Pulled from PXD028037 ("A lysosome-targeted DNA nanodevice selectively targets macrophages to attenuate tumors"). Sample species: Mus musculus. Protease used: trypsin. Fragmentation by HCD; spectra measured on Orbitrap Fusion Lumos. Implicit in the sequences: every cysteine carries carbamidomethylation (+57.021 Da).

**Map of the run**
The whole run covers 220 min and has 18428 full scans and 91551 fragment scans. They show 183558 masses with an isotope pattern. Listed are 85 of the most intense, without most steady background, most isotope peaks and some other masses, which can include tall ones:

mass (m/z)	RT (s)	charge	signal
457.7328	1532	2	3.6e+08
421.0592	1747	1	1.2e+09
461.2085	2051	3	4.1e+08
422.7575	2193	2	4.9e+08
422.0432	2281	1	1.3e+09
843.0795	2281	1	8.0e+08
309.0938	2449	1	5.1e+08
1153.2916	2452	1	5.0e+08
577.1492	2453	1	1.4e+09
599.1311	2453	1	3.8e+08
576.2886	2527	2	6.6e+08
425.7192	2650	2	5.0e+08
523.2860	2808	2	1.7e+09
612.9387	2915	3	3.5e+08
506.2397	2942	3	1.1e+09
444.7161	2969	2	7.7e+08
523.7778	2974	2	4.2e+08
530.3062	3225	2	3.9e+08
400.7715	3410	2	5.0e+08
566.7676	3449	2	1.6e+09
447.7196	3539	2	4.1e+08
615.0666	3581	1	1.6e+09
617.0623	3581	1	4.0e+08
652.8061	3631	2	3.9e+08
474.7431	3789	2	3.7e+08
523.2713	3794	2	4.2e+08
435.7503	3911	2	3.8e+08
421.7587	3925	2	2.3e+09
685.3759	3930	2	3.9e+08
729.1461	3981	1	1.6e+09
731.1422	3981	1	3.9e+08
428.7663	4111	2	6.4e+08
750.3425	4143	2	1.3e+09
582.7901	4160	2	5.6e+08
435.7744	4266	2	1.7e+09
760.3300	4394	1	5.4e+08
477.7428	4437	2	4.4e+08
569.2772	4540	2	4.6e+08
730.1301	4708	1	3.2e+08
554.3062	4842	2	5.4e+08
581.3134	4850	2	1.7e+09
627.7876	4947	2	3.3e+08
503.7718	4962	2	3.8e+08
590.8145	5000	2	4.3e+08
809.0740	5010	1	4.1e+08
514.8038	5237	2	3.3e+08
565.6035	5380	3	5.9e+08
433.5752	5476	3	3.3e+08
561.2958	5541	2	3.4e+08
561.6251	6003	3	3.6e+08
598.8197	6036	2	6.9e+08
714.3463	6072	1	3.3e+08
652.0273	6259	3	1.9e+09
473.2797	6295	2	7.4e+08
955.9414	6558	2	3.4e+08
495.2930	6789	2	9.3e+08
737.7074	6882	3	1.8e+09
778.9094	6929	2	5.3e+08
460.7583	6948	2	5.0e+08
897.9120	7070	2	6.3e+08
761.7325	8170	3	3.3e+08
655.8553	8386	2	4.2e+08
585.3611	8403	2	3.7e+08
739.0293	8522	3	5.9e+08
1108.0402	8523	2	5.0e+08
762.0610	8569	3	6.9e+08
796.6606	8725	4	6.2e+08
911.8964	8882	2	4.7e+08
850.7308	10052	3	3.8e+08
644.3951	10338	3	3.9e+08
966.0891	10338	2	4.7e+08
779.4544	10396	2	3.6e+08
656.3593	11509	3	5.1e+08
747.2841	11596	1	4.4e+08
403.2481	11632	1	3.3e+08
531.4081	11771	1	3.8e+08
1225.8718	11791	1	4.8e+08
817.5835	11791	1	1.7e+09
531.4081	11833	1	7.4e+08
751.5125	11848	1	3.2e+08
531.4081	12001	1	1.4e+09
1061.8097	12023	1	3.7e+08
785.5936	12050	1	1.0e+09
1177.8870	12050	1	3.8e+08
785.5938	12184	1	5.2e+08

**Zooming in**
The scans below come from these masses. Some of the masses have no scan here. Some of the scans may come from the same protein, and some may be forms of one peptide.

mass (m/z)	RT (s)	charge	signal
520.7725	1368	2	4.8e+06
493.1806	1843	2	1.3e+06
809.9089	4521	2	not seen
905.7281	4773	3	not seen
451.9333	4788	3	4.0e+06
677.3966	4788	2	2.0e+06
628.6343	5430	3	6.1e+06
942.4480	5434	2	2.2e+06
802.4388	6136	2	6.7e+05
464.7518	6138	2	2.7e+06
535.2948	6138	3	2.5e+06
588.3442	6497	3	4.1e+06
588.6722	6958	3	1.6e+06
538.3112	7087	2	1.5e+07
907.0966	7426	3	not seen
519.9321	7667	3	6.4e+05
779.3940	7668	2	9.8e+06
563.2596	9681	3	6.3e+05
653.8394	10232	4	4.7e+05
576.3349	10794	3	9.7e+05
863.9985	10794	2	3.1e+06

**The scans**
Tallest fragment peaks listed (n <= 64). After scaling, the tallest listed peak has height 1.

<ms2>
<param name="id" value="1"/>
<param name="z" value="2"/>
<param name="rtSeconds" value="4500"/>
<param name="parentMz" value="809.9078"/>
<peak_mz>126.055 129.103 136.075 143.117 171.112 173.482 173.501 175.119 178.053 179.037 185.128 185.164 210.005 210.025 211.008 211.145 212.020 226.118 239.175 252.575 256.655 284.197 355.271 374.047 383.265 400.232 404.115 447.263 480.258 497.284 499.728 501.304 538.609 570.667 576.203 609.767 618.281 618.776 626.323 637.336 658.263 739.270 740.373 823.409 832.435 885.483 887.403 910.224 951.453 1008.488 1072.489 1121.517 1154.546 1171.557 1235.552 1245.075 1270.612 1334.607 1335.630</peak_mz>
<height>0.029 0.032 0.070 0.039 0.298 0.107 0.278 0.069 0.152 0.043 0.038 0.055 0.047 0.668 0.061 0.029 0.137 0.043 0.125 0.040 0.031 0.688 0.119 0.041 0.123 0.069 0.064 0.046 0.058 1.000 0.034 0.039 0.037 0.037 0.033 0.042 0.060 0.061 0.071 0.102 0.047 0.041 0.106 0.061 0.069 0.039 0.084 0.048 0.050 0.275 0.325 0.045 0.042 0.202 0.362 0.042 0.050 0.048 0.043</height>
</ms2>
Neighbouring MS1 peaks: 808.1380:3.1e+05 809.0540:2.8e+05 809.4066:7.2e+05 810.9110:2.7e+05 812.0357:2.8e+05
Match: unassigned
Part of the spectrum fits: VALVYGQM(ox)NEPPGAR (2+), giving 171.112 b2+; 175.119 y1+; 284.197 b3+; 383.265 b4+; 400.232 y4+; 497.284 y5+; 626.323 y6+; 740.373 y7+; 887.403 y8+; 1072.489 y10+; 1235.552 y11+; 1334.607 y12+

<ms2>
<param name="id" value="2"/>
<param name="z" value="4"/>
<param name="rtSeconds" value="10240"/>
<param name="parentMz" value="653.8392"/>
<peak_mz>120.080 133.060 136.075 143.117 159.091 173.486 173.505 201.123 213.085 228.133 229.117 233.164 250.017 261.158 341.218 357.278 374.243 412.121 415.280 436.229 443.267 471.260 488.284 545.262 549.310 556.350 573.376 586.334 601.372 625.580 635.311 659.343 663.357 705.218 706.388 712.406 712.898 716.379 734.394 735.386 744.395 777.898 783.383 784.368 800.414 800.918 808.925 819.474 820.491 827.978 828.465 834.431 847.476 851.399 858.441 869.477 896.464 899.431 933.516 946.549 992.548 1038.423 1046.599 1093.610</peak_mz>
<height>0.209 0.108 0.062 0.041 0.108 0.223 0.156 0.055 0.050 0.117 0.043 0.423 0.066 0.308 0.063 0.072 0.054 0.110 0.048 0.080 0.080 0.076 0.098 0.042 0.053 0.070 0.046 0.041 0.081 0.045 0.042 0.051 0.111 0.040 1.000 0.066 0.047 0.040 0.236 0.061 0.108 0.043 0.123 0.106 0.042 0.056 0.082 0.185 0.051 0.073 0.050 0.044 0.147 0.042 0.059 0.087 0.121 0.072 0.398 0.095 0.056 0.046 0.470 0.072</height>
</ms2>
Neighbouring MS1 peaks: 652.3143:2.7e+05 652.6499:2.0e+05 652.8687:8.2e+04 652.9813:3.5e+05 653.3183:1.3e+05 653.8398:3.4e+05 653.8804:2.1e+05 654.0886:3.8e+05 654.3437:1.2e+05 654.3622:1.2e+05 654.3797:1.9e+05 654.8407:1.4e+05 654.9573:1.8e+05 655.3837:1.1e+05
Match: NPDVEKDCPTIIHFVLANINFR, probable
Fragment matches: 436.229 y3+; 549.310 y4+; 663.357 y5+; 734.394 y6+; 847.476 y7+; 946.549 y8+; 1093.610 y9+; 827.978 y14++; 1038.423 b9-NH3+; 120.080 imm. F
Further peaks fit a co-eluting peptide: FILNLPTFSVR (2+), giving 261.158 b2+; 374.243 b3+; 488.284 b4+; 601.372 b5+; 706.388 y6+; 819.474 y7+; 933.516 y8+; 1046.599 y9+

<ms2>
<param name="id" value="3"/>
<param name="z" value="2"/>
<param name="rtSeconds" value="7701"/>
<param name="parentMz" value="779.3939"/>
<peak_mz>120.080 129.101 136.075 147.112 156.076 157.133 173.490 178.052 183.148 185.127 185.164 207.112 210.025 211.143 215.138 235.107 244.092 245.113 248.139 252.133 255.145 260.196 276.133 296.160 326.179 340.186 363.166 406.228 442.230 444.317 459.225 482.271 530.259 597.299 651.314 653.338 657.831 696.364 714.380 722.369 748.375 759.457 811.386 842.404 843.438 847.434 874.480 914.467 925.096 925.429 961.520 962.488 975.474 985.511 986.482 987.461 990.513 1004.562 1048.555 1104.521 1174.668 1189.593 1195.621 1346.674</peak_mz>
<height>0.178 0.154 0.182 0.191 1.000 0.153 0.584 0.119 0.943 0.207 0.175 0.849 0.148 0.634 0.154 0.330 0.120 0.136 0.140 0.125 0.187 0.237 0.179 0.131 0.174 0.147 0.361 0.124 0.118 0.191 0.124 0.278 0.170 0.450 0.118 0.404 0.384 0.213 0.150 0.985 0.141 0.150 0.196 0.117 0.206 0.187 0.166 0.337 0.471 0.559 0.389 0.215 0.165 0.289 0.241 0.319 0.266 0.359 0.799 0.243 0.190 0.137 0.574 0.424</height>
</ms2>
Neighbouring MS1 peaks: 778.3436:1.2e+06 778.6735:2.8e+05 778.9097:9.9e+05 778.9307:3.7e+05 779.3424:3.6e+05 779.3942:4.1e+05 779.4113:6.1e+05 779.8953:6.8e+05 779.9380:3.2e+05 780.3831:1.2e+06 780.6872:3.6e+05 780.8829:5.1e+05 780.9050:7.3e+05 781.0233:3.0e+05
Match: SFQFSSDSEVAILK, secure
Fragment matches: 147.112 y1+; 260.196 y2+; 444.317 y4+; 759.457 y7+; 874.480 y8+; 961.520 y9+; 1048.555 y10+; 1195.621 y11+; 235.107 b2+; 363.166 b3+; 129.101 y1-H2O+; 653.338 y12-H2O++; 207.112 a2+; 120.080 imm. F

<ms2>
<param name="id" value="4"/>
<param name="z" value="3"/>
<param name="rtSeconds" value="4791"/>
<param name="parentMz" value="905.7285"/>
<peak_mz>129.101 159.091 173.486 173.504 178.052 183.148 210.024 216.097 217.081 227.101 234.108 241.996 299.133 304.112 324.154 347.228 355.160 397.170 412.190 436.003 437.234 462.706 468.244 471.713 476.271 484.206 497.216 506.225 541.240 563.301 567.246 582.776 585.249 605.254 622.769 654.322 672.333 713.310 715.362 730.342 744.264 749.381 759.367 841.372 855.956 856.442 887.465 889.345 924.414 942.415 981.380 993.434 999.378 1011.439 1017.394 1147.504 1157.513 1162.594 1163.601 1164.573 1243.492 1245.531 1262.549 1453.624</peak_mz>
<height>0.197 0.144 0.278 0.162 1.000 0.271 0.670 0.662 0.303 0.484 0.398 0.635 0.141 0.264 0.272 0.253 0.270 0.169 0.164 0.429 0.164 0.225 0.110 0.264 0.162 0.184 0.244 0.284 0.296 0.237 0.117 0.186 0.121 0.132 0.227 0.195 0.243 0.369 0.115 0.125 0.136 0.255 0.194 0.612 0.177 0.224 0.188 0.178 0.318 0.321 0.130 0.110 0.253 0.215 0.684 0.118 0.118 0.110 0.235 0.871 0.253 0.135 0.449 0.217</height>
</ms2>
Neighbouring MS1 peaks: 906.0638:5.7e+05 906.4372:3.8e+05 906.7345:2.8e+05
Match: SSVGDCGPEQPEPLPPSDSTGAQTSQS, uncertain
Fragment matches: 234.108 y2+; 1262.549 y13+; 889.345 b9+; 1017.394 b10+; 1243.492 b12+; 1453.624 b14+; 216.097 y2-H2O+; 217.081 y2-NH3+; 304.112 y3-NH3+; 1245.531 y13-NH3+; 999.378 b10-H2O+; 324.154 int(PEP); 355.160 int(PEQ); 397.170 int(PPSD); 484.206 int(EQPE); 585.249 int(PPSDST)

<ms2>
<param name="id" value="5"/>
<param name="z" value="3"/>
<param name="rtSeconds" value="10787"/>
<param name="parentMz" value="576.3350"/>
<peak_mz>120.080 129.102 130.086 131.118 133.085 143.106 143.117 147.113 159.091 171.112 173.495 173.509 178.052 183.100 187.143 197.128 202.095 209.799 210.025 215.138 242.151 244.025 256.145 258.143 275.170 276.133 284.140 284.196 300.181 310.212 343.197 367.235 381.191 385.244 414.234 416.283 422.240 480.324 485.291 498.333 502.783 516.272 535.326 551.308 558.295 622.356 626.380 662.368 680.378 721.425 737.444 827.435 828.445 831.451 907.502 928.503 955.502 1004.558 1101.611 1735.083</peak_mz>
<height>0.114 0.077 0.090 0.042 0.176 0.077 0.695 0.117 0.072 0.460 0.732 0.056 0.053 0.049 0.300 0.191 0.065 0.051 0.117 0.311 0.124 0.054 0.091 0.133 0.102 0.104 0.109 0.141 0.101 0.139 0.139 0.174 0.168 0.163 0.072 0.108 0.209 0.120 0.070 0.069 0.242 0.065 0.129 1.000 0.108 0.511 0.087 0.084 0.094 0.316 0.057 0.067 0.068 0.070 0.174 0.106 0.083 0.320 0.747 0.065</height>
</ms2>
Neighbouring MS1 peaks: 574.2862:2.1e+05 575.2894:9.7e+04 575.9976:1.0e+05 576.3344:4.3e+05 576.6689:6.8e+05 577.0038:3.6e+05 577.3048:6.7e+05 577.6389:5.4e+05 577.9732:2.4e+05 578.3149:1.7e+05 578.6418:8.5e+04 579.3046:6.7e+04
Match: AVITLQPPWVSIFQK, secure
Fragment matches: 147.113 y1+; 275.170 y2+; 422.240 y3+; 535.326 y4+; 622.356 y5+; 721.425 y6+; 907.502 y7+; 1004.558 y8+; 502.783 y8++; 1101.611 y9+; 551.308 y9++; 171.112 b2+; 284.196 b3+; 385.244 b4+; 498.333 b5+; 626.380 b6+; 129.102 y1-H2O+; 130.086 y1-NH3+; 258.143 y2-NH3+; 367.235 b4-H2O+; 480.324 b5-H2O+; 143.117 a2+; 187.143 int(IT-CO); 197.128 int(IT-H2O); 215.138 int(IT); 242.151 int(LQ); 256.145 int(PW-CO); 276.133 int(FQ); 284.140 int(PW); 343.197 int(TLQ); 381.191 int(PPW); 680.378 int(PPWVSI); 120.080 imm. F; 159.091 imm. W

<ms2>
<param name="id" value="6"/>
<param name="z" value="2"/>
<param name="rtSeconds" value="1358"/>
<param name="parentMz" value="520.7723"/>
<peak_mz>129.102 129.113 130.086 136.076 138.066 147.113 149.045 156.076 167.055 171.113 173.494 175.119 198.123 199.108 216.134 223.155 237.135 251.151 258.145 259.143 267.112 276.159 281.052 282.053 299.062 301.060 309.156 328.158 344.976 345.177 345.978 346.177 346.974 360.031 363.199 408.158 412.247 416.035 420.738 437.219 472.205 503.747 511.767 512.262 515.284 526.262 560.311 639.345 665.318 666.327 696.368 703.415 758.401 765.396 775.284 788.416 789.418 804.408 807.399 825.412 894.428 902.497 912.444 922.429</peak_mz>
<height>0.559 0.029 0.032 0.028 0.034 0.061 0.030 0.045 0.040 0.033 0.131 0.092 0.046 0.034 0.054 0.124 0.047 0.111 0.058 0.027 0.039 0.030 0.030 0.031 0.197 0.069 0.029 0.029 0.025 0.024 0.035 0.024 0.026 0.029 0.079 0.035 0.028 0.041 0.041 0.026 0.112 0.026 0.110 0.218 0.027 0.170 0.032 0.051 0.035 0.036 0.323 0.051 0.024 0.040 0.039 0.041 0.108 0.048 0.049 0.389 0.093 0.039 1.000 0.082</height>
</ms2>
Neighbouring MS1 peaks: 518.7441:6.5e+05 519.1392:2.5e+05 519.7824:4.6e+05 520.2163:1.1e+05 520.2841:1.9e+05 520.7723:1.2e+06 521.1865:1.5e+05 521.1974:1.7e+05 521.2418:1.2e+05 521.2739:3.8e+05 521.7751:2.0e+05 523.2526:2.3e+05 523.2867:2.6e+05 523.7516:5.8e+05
Match: KSEGLYSTR, secure
Fragment matches: 175.119 y1+; 363.199 y3+; 526.262 y4+; 639.345 y5+; 696.368 y6+; 825.412 y7+; 912.444 y8+; 216.134 b2+; 345.177 b3+; 515.284 b5+; 258.145 b5++; 259.143 y2-NH3+; 807.399 y7-H2O+; 894.428 y8-H2O+; 198.123 b2-H2O+; 199.108 b2-NH3+; 511.767 precursor-H2O++; 512.262 precursor-NH3++; 171.113 int(GL); 129.113 imm. R; 136.076 imm. Y

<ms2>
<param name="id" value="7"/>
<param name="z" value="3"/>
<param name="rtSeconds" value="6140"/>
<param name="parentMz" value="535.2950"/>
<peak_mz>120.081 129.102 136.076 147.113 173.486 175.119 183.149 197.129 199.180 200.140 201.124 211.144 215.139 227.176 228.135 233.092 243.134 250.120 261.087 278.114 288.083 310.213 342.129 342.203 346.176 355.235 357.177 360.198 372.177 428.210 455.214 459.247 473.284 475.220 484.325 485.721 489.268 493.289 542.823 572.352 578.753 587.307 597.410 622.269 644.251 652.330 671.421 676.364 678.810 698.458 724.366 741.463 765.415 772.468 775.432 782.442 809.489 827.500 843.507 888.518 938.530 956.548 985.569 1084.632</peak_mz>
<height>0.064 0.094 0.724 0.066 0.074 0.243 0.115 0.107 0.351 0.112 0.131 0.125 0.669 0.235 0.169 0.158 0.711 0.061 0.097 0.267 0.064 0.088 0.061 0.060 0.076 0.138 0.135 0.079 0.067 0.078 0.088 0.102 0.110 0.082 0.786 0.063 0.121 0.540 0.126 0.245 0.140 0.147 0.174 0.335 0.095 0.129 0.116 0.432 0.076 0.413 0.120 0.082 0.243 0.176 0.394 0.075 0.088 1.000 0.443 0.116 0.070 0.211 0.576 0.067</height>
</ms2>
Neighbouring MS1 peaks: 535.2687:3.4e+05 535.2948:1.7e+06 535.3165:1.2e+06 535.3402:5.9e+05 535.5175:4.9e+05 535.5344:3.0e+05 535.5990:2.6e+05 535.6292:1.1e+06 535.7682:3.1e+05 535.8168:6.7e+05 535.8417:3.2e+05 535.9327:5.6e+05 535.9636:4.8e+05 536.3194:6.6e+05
Match: YNLEVPLVSEQGKK, secure
Fragment matches: 147.113 y1+; 676.364 y6+; 775.432 y7+; 888.518 y8+; 985.569 y9+; 493.289 y9++; 1084.632 y10+; 542.823 y10++; 278.114 b2+; 129.102 y1-H2O+; 261.087 b2-NH3+; 250.120 a2+; 310.213 int(VPL); 342.203 int(LEV); 357.177 int(NLE); 136.076 imm. Y
Further peaks fit a co-eluting peptide: LEETLPVIR (2+), giving 175.119 y1+; 243.134 b2+; 372.177 b3+; 484.325 y4+; 597.410 y5+; 698.458 y6+; 827.500 y7+; 956.548 y8+

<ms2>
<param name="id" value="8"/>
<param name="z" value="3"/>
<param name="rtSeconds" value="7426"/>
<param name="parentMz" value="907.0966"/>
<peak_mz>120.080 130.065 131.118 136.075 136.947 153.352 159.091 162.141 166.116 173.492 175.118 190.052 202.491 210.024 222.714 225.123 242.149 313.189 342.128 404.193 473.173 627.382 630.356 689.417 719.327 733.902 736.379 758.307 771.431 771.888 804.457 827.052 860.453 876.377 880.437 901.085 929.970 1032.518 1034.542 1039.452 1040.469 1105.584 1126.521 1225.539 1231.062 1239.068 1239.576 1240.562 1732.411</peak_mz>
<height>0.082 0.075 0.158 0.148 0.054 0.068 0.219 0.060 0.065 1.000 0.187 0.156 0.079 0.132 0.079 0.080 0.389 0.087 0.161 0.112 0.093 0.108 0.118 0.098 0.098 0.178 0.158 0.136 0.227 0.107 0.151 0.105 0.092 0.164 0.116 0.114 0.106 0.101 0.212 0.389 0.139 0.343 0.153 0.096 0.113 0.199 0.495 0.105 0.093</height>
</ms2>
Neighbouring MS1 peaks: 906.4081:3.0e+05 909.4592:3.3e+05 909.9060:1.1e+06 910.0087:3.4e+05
Match: AEREDAGFYWCEVATEDSSVLKR picked at isotope +1, probable
Fragment matches: 175.118 y1+; 689.417 y6+; 804.457 y7+; 1034.542 y9+; 1105.584 y10+; 876.377 b8+; 1039.452 b9+; 1225.539 b10+; 901.085 precursor-NH3+++; 120.080 imm. F; 136.075 imm. Y; 159.091 imm. W

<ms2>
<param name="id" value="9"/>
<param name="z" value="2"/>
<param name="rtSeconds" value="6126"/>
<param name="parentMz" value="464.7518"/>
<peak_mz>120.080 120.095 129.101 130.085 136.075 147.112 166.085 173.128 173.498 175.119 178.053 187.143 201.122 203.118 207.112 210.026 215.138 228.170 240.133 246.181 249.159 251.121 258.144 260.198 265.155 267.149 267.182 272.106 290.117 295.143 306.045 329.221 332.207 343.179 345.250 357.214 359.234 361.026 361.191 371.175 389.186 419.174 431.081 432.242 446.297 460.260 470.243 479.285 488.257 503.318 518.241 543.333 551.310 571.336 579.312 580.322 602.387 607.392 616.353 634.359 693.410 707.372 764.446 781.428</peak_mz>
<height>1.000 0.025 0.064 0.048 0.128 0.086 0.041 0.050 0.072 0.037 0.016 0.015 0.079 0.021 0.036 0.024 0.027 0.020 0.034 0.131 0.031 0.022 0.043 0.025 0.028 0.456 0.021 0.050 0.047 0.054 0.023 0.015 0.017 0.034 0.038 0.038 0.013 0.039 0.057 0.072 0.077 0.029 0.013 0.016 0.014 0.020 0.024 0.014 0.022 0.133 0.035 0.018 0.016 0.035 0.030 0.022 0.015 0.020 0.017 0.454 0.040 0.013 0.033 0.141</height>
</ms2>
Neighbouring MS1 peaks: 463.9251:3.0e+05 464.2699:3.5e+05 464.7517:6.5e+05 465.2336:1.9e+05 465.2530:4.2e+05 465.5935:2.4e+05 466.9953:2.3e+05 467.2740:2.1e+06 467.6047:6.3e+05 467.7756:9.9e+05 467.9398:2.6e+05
Match: FFMGTVVK, secure
Fragment matches: 147.112 y1+; 246.181 y2+; 345.250 y3+; 446.297 y4+; 503.318 y5+; 634.359 y6+; 781.428 y7+; 295.143 b2+; 129.101 y1-H2O+; 130.085 y1-NH3+; 228.170 y2-H2O+; 215.138 y4-NH3++; 616.353 y6-H2O+; 267.149 a2+; 173.128 int(TV-CO); 201.122 int(TV); 240.133 int(GTV-H2O); 258.144 int(GTV); 272.106 int(MGT-H2O); 290.117 int(MGT); 357.214 int(GTVV); 389.186 int(MGTV); 120.080 imm. F

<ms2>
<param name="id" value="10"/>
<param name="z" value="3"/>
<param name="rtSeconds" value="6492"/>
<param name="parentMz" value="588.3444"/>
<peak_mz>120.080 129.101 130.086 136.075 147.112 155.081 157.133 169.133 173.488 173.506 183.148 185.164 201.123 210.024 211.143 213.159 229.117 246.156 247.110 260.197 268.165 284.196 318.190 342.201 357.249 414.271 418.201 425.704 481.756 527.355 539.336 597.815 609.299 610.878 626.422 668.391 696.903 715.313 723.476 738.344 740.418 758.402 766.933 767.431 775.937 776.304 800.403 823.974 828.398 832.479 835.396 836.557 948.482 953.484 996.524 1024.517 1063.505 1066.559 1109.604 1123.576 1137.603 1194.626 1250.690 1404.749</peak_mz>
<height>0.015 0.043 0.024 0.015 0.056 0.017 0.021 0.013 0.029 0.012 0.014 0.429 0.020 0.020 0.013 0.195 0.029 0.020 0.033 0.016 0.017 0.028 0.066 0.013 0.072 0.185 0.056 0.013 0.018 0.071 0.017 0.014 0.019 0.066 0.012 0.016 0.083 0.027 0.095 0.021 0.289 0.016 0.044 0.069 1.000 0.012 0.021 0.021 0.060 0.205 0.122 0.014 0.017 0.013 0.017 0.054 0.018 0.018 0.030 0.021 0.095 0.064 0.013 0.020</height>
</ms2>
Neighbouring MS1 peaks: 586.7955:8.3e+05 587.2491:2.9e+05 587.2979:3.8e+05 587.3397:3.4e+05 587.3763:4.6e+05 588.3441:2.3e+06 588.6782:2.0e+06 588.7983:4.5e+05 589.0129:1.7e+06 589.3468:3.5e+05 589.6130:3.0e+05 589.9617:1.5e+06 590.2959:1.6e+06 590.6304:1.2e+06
Match: VLASGDNNRIPVIGPLK, secure
Fragment matches: 147.112 y1+; 260.197 y2+; 357.249 y3+; 414.271 y4+; 527.355 y5+; 626.422 y6+; 723.476 y7+; 836.557 y8+; 610.878 y11++; 668.391 y12++; 696.903 y13++; 740.418 y14++; 775.937 y15++; 832.479 y16++; 213.159 b2+; 284.196 b3+; 1137.603 b11+; 129.101 y1-H2O+; 130.086 y1-NH3+; 766.933 y15-H2O++; 767.431 y15-NH3++; 823.974 y16-NH3++; 185.164 a2+; 1109.604 a11+; 155.081 int(GP); 183.148 int(IP-CO); 211.143 int(IP); 268.165 int(IGP)

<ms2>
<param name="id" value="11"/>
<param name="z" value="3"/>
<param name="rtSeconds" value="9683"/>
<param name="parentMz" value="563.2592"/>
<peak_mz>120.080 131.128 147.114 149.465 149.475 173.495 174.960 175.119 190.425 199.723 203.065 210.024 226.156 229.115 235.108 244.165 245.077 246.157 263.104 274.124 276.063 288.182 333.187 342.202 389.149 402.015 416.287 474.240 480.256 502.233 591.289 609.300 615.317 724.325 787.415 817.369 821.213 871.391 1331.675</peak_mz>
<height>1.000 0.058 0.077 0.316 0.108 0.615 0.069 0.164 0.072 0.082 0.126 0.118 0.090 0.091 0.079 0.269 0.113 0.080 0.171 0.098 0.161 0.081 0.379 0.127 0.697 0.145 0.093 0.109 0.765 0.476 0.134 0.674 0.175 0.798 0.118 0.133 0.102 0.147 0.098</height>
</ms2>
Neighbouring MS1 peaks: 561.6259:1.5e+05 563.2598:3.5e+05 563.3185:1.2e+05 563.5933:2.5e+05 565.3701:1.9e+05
Match: ICDLLSDFDEFSAR, secure
Fragment matches: 175.119 y1+; 246.157 y2+; 333.187 y3+; 480.256 y4+; 609.300 y5+; 724.325 y6+; 871.391 y7+; 274.124 b2+; 389.149 b3+; 502.233 b4+; 615.317 b5+; 817.369 b7+; 591.289 y5-H2O+; 474.240 a4+; 203.065 int(SD); 235.108 int(FS); 245.077 int(DE); 263.104 int(DF); 276.063 int(CD); 342.202 int(DLL); 120.080 imm. F

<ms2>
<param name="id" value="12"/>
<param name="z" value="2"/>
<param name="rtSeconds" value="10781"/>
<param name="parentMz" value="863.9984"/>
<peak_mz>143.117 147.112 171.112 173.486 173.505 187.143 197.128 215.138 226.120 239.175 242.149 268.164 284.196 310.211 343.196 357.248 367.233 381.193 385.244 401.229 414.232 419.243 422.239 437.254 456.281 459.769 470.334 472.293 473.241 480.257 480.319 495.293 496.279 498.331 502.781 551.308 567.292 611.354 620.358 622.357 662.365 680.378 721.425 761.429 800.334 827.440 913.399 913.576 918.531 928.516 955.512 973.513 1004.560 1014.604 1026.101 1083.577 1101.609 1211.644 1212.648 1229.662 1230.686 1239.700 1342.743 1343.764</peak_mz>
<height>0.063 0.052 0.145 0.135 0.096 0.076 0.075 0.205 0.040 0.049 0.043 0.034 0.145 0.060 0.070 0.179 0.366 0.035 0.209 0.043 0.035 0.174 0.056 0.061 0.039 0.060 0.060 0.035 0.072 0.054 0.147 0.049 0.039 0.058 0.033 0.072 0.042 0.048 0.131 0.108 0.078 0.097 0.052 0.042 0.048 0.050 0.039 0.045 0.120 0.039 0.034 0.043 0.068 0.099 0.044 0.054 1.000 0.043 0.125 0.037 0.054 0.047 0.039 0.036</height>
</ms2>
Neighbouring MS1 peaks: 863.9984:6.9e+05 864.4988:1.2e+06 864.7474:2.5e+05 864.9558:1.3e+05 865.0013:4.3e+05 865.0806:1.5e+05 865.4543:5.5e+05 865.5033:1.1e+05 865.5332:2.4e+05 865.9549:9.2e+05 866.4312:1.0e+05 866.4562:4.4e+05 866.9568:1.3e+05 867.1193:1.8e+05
The same neutral mass as scan 5, at another charge and at about the same time. Shared peaks include scan 5's y1+, y3+, y5+, y6+, y8+, y8++, y9+ and y9++.
Match: AVITLQPPWVSIFQK, secure
Fragment matches: 147.112 y1+; 422.239 y3+; 622.357 y5+; 721.425 y6+; 1004.560 y8+; 502.781 y8++; 1101.609 y9+; 551.308 y9++; 1229.662 y10+; 1342.743 y11+; 171.112 b2+; 284.196 b3+; 385.244 b4+; 498.331 b5+; 1211.644 y10-H2O+; 1212.648 y10-NH3+; 367.233 b4-H2O+; 480.319 b5-H2O+; 143.117 a2+; 357.248 a4+; 470.334 a5+; 187.143 int(IT-CO); 197.128 int(IT-H2O); 215.138 int(IT); 226.120 int(QP); 242.149 int(LQ); 343.196 int(TLQ); 381.193 int(PPW); 456.281 int(ITLQ); 480.257 int(PPWV); 567.292 int(PPWVS); 680.378 int(PPWVSI)

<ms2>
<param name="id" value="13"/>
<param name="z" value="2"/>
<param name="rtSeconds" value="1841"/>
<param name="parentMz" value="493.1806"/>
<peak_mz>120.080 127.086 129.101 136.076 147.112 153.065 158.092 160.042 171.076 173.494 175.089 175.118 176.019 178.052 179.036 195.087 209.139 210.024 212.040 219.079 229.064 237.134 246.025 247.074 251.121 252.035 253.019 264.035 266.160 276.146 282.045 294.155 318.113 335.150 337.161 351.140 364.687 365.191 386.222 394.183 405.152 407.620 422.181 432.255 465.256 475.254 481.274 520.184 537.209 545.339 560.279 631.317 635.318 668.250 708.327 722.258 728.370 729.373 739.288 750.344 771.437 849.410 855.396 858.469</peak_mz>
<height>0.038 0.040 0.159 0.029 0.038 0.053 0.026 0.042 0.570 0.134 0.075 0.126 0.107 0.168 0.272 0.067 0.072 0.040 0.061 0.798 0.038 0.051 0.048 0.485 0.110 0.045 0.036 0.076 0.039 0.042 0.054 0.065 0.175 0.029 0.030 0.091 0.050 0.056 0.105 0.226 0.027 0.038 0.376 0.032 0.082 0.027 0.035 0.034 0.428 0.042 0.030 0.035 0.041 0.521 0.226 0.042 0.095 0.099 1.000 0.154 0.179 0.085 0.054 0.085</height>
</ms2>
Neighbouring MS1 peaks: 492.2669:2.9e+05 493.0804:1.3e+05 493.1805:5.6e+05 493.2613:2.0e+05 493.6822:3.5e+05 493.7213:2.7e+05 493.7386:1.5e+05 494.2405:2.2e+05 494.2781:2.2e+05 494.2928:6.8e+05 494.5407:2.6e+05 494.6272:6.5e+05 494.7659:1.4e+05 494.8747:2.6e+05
Match: DMAMDSCR, secure
Fragment matches: 175.118 y1+; 335.150 y2+; 422.181 y3+; 537.209 y4+; 668.250 y5+; 739.288 y6+; 247.074 b2+; 318.113 b3+; 158.092 y1-NH3+; 405.152 y3-NH3+; 520.184 y4-NH3+; 722.258 y6-NH3+; 229.064 b2-H2O+; 219.079 a2+

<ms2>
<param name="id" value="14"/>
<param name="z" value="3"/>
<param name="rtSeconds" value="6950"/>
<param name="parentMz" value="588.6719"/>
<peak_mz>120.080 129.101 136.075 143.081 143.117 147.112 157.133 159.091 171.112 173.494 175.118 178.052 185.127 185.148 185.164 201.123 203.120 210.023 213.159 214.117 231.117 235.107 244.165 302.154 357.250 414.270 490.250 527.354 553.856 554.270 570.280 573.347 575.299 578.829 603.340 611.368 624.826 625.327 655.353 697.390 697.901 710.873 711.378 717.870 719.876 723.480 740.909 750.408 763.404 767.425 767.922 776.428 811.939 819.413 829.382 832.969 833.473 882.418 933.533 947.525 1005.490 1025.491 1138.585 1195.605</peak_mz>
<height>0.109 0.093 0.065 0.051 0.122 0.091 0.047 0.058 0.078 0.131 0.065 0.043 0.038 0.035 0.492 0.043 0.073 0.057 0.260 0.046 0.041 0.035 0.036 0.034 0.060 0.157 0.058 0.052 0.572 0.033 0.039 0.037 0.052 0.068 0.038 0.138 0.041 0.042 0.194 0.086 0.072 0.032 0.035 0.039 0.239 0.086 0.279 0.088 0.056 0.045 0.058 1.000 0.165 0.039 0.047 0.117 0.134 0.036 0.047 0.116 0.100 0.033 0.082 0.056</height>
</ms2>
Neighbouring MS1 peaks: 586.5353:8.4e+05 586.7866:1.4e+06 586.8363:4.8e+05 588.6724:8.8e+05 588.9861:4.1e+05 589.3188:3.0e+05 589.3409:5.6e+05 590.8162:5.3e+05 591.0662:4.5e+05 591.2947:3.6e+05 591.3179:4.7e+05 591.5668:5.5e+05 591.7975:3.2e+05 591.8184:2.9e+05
Compared with scan 10, the neutral mass is about 0.98 Da heavier. Recurring here: scan 10's b2+, y1+, y3+, y4+, y5+ and y7+. Moved by the same mass, divided by the ion's charge: scan 10's b11+ to 1138.585, y11++ to 611.368, y13++ to 697.390, y14++ to 740.909, y15++ to 776.428.
Match: VLASGDN(deam)NRIPVIGPLK, probable; else VLASGDNN(deam)RIPVIGPLK, outside chance
The site of the modification is ambiguous.
Fragment matches under the best match: 147.112 y1+; 357.250 y3+; 414.270 y4+; 527.354 y5+; 723.480 y7+; 553.856 y10++; 611.368 y11++; 697.390 y13++; 740.909 y14++; 776.428 y15++; 832.969 y16++; 213.159 b2+; 1138.585 b11+; 129.101 y1-H2O+; 767.425 y15-H2O++; 185.164 a2+; 143.117 int(IG-CO); 157.133 int(LA-CO); 171.112 int(IG); 185.127 int(LA); 767.922 y15-H2O++ isotope; 833.473 y16++ isotope

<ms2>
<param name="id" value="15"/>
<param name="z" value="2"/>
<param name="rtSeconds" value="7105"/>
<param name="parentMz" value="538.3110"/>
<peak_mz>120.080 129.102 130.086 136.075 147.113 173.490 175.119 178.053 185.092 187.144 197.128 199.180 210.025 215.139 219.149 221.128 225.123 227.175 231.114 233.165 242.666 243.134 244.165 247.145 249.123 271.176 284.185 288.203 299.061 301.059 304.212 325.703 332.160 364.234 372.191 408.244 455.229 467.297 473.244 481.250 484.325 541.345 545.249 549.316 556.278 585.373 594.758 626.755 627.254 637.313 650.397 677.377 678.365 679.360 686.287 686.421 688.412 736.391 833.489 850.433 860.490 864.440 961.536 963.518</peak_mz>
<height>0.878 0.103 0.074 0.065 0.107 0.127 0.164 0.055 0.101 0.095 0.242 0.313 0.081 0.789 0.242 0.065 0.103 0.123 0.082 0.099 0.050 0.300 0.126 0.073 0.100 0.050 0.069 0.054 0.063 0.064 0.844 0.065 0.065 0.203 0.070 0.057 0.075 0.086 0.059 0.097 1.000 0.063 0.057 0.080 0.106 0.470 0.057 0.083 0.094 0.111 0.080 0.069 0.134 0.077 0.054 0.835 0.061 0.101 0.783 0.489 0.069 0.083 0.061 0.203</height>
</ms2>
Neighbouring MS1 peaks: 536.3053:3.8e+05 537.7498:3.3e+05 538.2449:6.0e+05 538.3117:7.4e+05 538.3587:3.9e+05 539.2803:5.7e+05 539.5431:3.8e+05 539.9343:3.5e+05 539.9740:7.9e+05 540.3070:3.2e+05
Match: ELFTTPVLR, secure
Fragment matches: 175.119 y1+; 288.203 y2+; 484.325 y4+; 242.666 y4++; 585.373 y5+; 686.421 y6+; 833.489 y7+; 243.134 b2+; 271.176 y2-NH3+; 467.297 y4-NH3+; 284.185 y5-H2O++; 408.244 y7-H2O++; 225.123 b2-H2O+; 372.191 b3-H2O+; 473.244 b4-H2O+; 215.139 a2+; 197.128 int(PV); 221.128 int(FT-CO); 231.114 int(FT-H2O); 249.123 int(FT); 120.080 imm. F

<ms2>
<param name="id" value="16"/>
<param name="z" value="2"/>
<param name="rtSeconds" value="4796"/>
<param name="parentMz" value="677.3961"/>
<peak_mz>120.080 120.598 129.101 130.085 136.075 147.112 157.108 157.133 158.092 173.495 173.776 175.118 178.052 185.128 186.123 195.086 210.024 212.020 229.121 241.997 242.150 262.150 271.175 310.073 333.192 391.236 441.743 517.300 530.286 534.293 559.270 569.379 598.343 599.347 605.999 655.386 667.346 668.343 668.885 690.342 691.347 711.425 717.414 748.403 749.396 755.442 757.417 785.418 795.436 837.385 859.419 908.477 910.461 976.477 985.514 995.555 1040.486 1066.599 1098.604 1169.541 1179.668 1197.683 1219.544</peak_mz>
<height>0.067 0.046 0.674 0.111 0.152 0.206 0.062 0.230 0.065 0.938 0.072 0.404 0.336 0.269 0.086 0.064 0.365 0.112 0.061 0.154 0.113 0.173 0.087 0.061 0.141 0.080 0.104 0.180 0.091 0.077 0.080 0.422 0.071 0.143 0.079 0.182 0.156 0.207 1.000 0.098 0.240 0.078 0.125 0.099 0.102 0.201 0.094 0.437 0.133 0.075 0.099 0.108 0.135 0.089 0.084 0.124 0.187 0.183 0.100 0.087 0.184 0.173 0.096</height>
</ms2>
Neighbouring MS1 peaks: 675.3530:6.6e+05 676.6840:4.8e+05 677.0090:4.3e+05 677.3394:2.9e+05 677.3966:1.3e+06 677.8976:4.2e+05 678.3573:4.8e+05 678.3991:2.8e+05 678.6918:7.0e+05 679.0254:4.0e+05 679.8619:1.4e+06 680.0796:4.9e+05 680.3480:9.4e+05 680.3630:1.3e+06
Match: RVLTEGEPLALR, secure
Fragment matches: 175.118 y1+; 569.379 y5+; 755.442 y7+; 985.514 y9+; 1098.604 y10+; 1197.683 y11+; 599.347 b5+; 785.418 b7+; 441.743 b8++; 995.555 b9+; 1066.599 b10+; 1179.668 b11+; 157.108 y1-H2O+; 158.092 y1-NH3+; 271.175 y2-NH3+; 757.417 a7+; 668.885 precursor-NH3++

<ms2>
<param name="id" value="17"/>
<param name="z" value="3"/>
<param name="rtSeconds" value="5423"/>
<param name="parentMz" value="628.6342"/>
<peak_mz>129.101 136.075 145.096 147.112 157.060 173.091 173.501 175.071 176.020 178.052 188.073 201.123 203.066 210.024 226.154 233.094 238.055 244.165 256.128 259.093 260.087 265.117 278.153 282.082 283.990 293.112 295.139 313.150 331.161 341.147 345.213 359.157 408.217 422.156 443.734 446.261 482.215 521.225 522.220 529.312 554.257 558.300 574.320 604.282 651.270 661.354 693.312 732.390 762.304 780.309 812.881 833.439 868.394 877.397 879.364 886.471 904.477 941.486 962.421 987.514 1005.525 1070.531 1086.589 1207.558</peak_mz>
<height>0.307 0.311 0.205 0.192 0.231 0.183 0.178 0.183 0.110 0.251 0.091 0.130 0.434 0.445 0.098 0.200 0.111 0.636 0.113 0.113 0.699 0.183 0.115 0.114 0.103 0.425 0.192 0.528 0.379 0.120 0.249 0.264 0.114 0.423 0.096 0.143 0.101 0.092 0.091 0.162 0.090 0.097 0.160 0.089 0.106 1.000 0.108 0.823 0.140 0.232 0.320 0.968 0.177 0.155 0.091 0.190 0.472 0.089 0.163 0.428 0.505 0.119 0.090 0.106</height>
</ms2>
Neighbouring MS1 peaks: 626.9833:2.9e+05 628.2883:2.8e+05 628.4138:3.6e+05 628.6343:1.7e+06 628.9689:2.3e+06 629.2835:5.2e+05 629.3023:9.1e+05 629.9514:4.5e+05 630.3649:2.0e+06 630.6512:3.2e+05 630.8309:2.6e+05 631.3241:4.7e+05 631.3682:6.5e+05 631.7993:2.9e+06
Match: SDGVYEEVTATASQTTPK, secure
Fragment matches: 147.112 y1+; 244.165 y2+; 345.213 y3+; 446.261 y4+; 574.320 y5+; 661.354 y6+; 732.390 y7+; 833.439 y8+; 904.477 y9+; 1005.525 y10+; 203.066 b2+; 260.087 b3+; 359.157 b4+; 522.220 b5+; 651.270 b6+; 780.309 b7+; 879.364 b8+; 129.101 y1-H2O+; 226.154 y2-H2O+; 408.217 y8-H2O++; 886.471 y9-H2O+; 443.734 y9-H2O++; 987.514 y10-H2O+; 1086.589 y11-H2O+; 341.147 b4-H2O+; 762.304 b7-H2O+; 962.421 b9-H2O+; 175.071 a2+; 331.161 a4+; 145.096 int(TA-CO); 173.091 int(TA); 201.123 int(VT); 259.093 int(EE); 265.117 int(YE-CO); 293.112 int(YE); 422.156 int(YEE); 521.225 int(VYEE); 136.075 imm. Y

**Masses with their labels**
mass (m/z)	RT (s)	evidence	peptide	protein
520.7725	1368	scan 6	KSEGLYSTR	Pla2g4a
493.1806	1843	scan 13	DMAMDSCR	Plod3
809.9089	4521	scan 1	not assigned	-
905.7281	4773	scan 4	SSVGDCGPEQPEPLPPSDSTGAQTSQS (uncertain)	Fcgr1, if the peptide is right
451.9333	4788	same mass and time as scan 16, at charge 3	RVLTEGEPLALR	Fcgr1
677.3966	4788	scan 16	RVLTEGEPLALR	Fcgr1
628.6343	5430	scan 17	SDGVYEEVTATASQTTPK	Fcgr1
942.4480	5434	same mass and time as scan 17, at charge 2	SDGVYEEVTATASQTTPK	Fcgr1
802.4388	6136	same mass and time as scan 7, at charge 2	YNLEVPLVSEQGKK	Fcgr1
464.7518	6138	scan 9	FFMGTVVK	Pla2g4a
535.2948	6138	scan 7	YNLEVPLVSEQGKK	Fcgr1
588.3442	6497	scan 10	VLASGDNNRIPVIGPLK	Pla2g15
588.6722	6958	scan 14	VLASGDN(deam)NRIPVIGPLK (site uncertain)	Pla2g15
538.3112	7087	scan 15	ELFTTPVLR	Fcgr1
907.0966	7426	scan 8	AEREDAGFYWCEVATEDSSVLKR picked at isotope +1	Fcgr1
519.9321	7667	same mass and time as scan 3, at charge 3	SFQFSSDSEVAILK	Fcgr1
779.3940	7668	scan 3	SFQFSSDSEVAILK	Fcgr1
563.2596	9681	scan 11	ICDLLSDFDEFSAR	Adss1
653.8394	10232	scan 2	NPDVEKDCPTIIHFVLANINFR	Pla2g4a
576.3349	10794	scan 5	AVITLQPPWVSIFQK	Fcgr1
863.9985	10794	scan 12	AVITLQPPWVSIFQK	Fcgr1

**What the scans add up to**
- Scans 2, 6 and 9: 3 peptides of Cytosolic phospholipase A2 (Pla2g4a, P47713). These scans cover residues 177-185, 372-379 and 626-647 of its 748 residues.
- Scans 3, 5, 7, 8, 12, 15, 16 and 17: 7 peptides of High affinity immunoglobulin gamma Fc receptor I (Fcgr1, P26151). These scans cover residues 32-46, 122-133, 153-166, 196-204, 259-281, 331-344 and 353-370 of its 404 residues. Scan 4 may belong here too.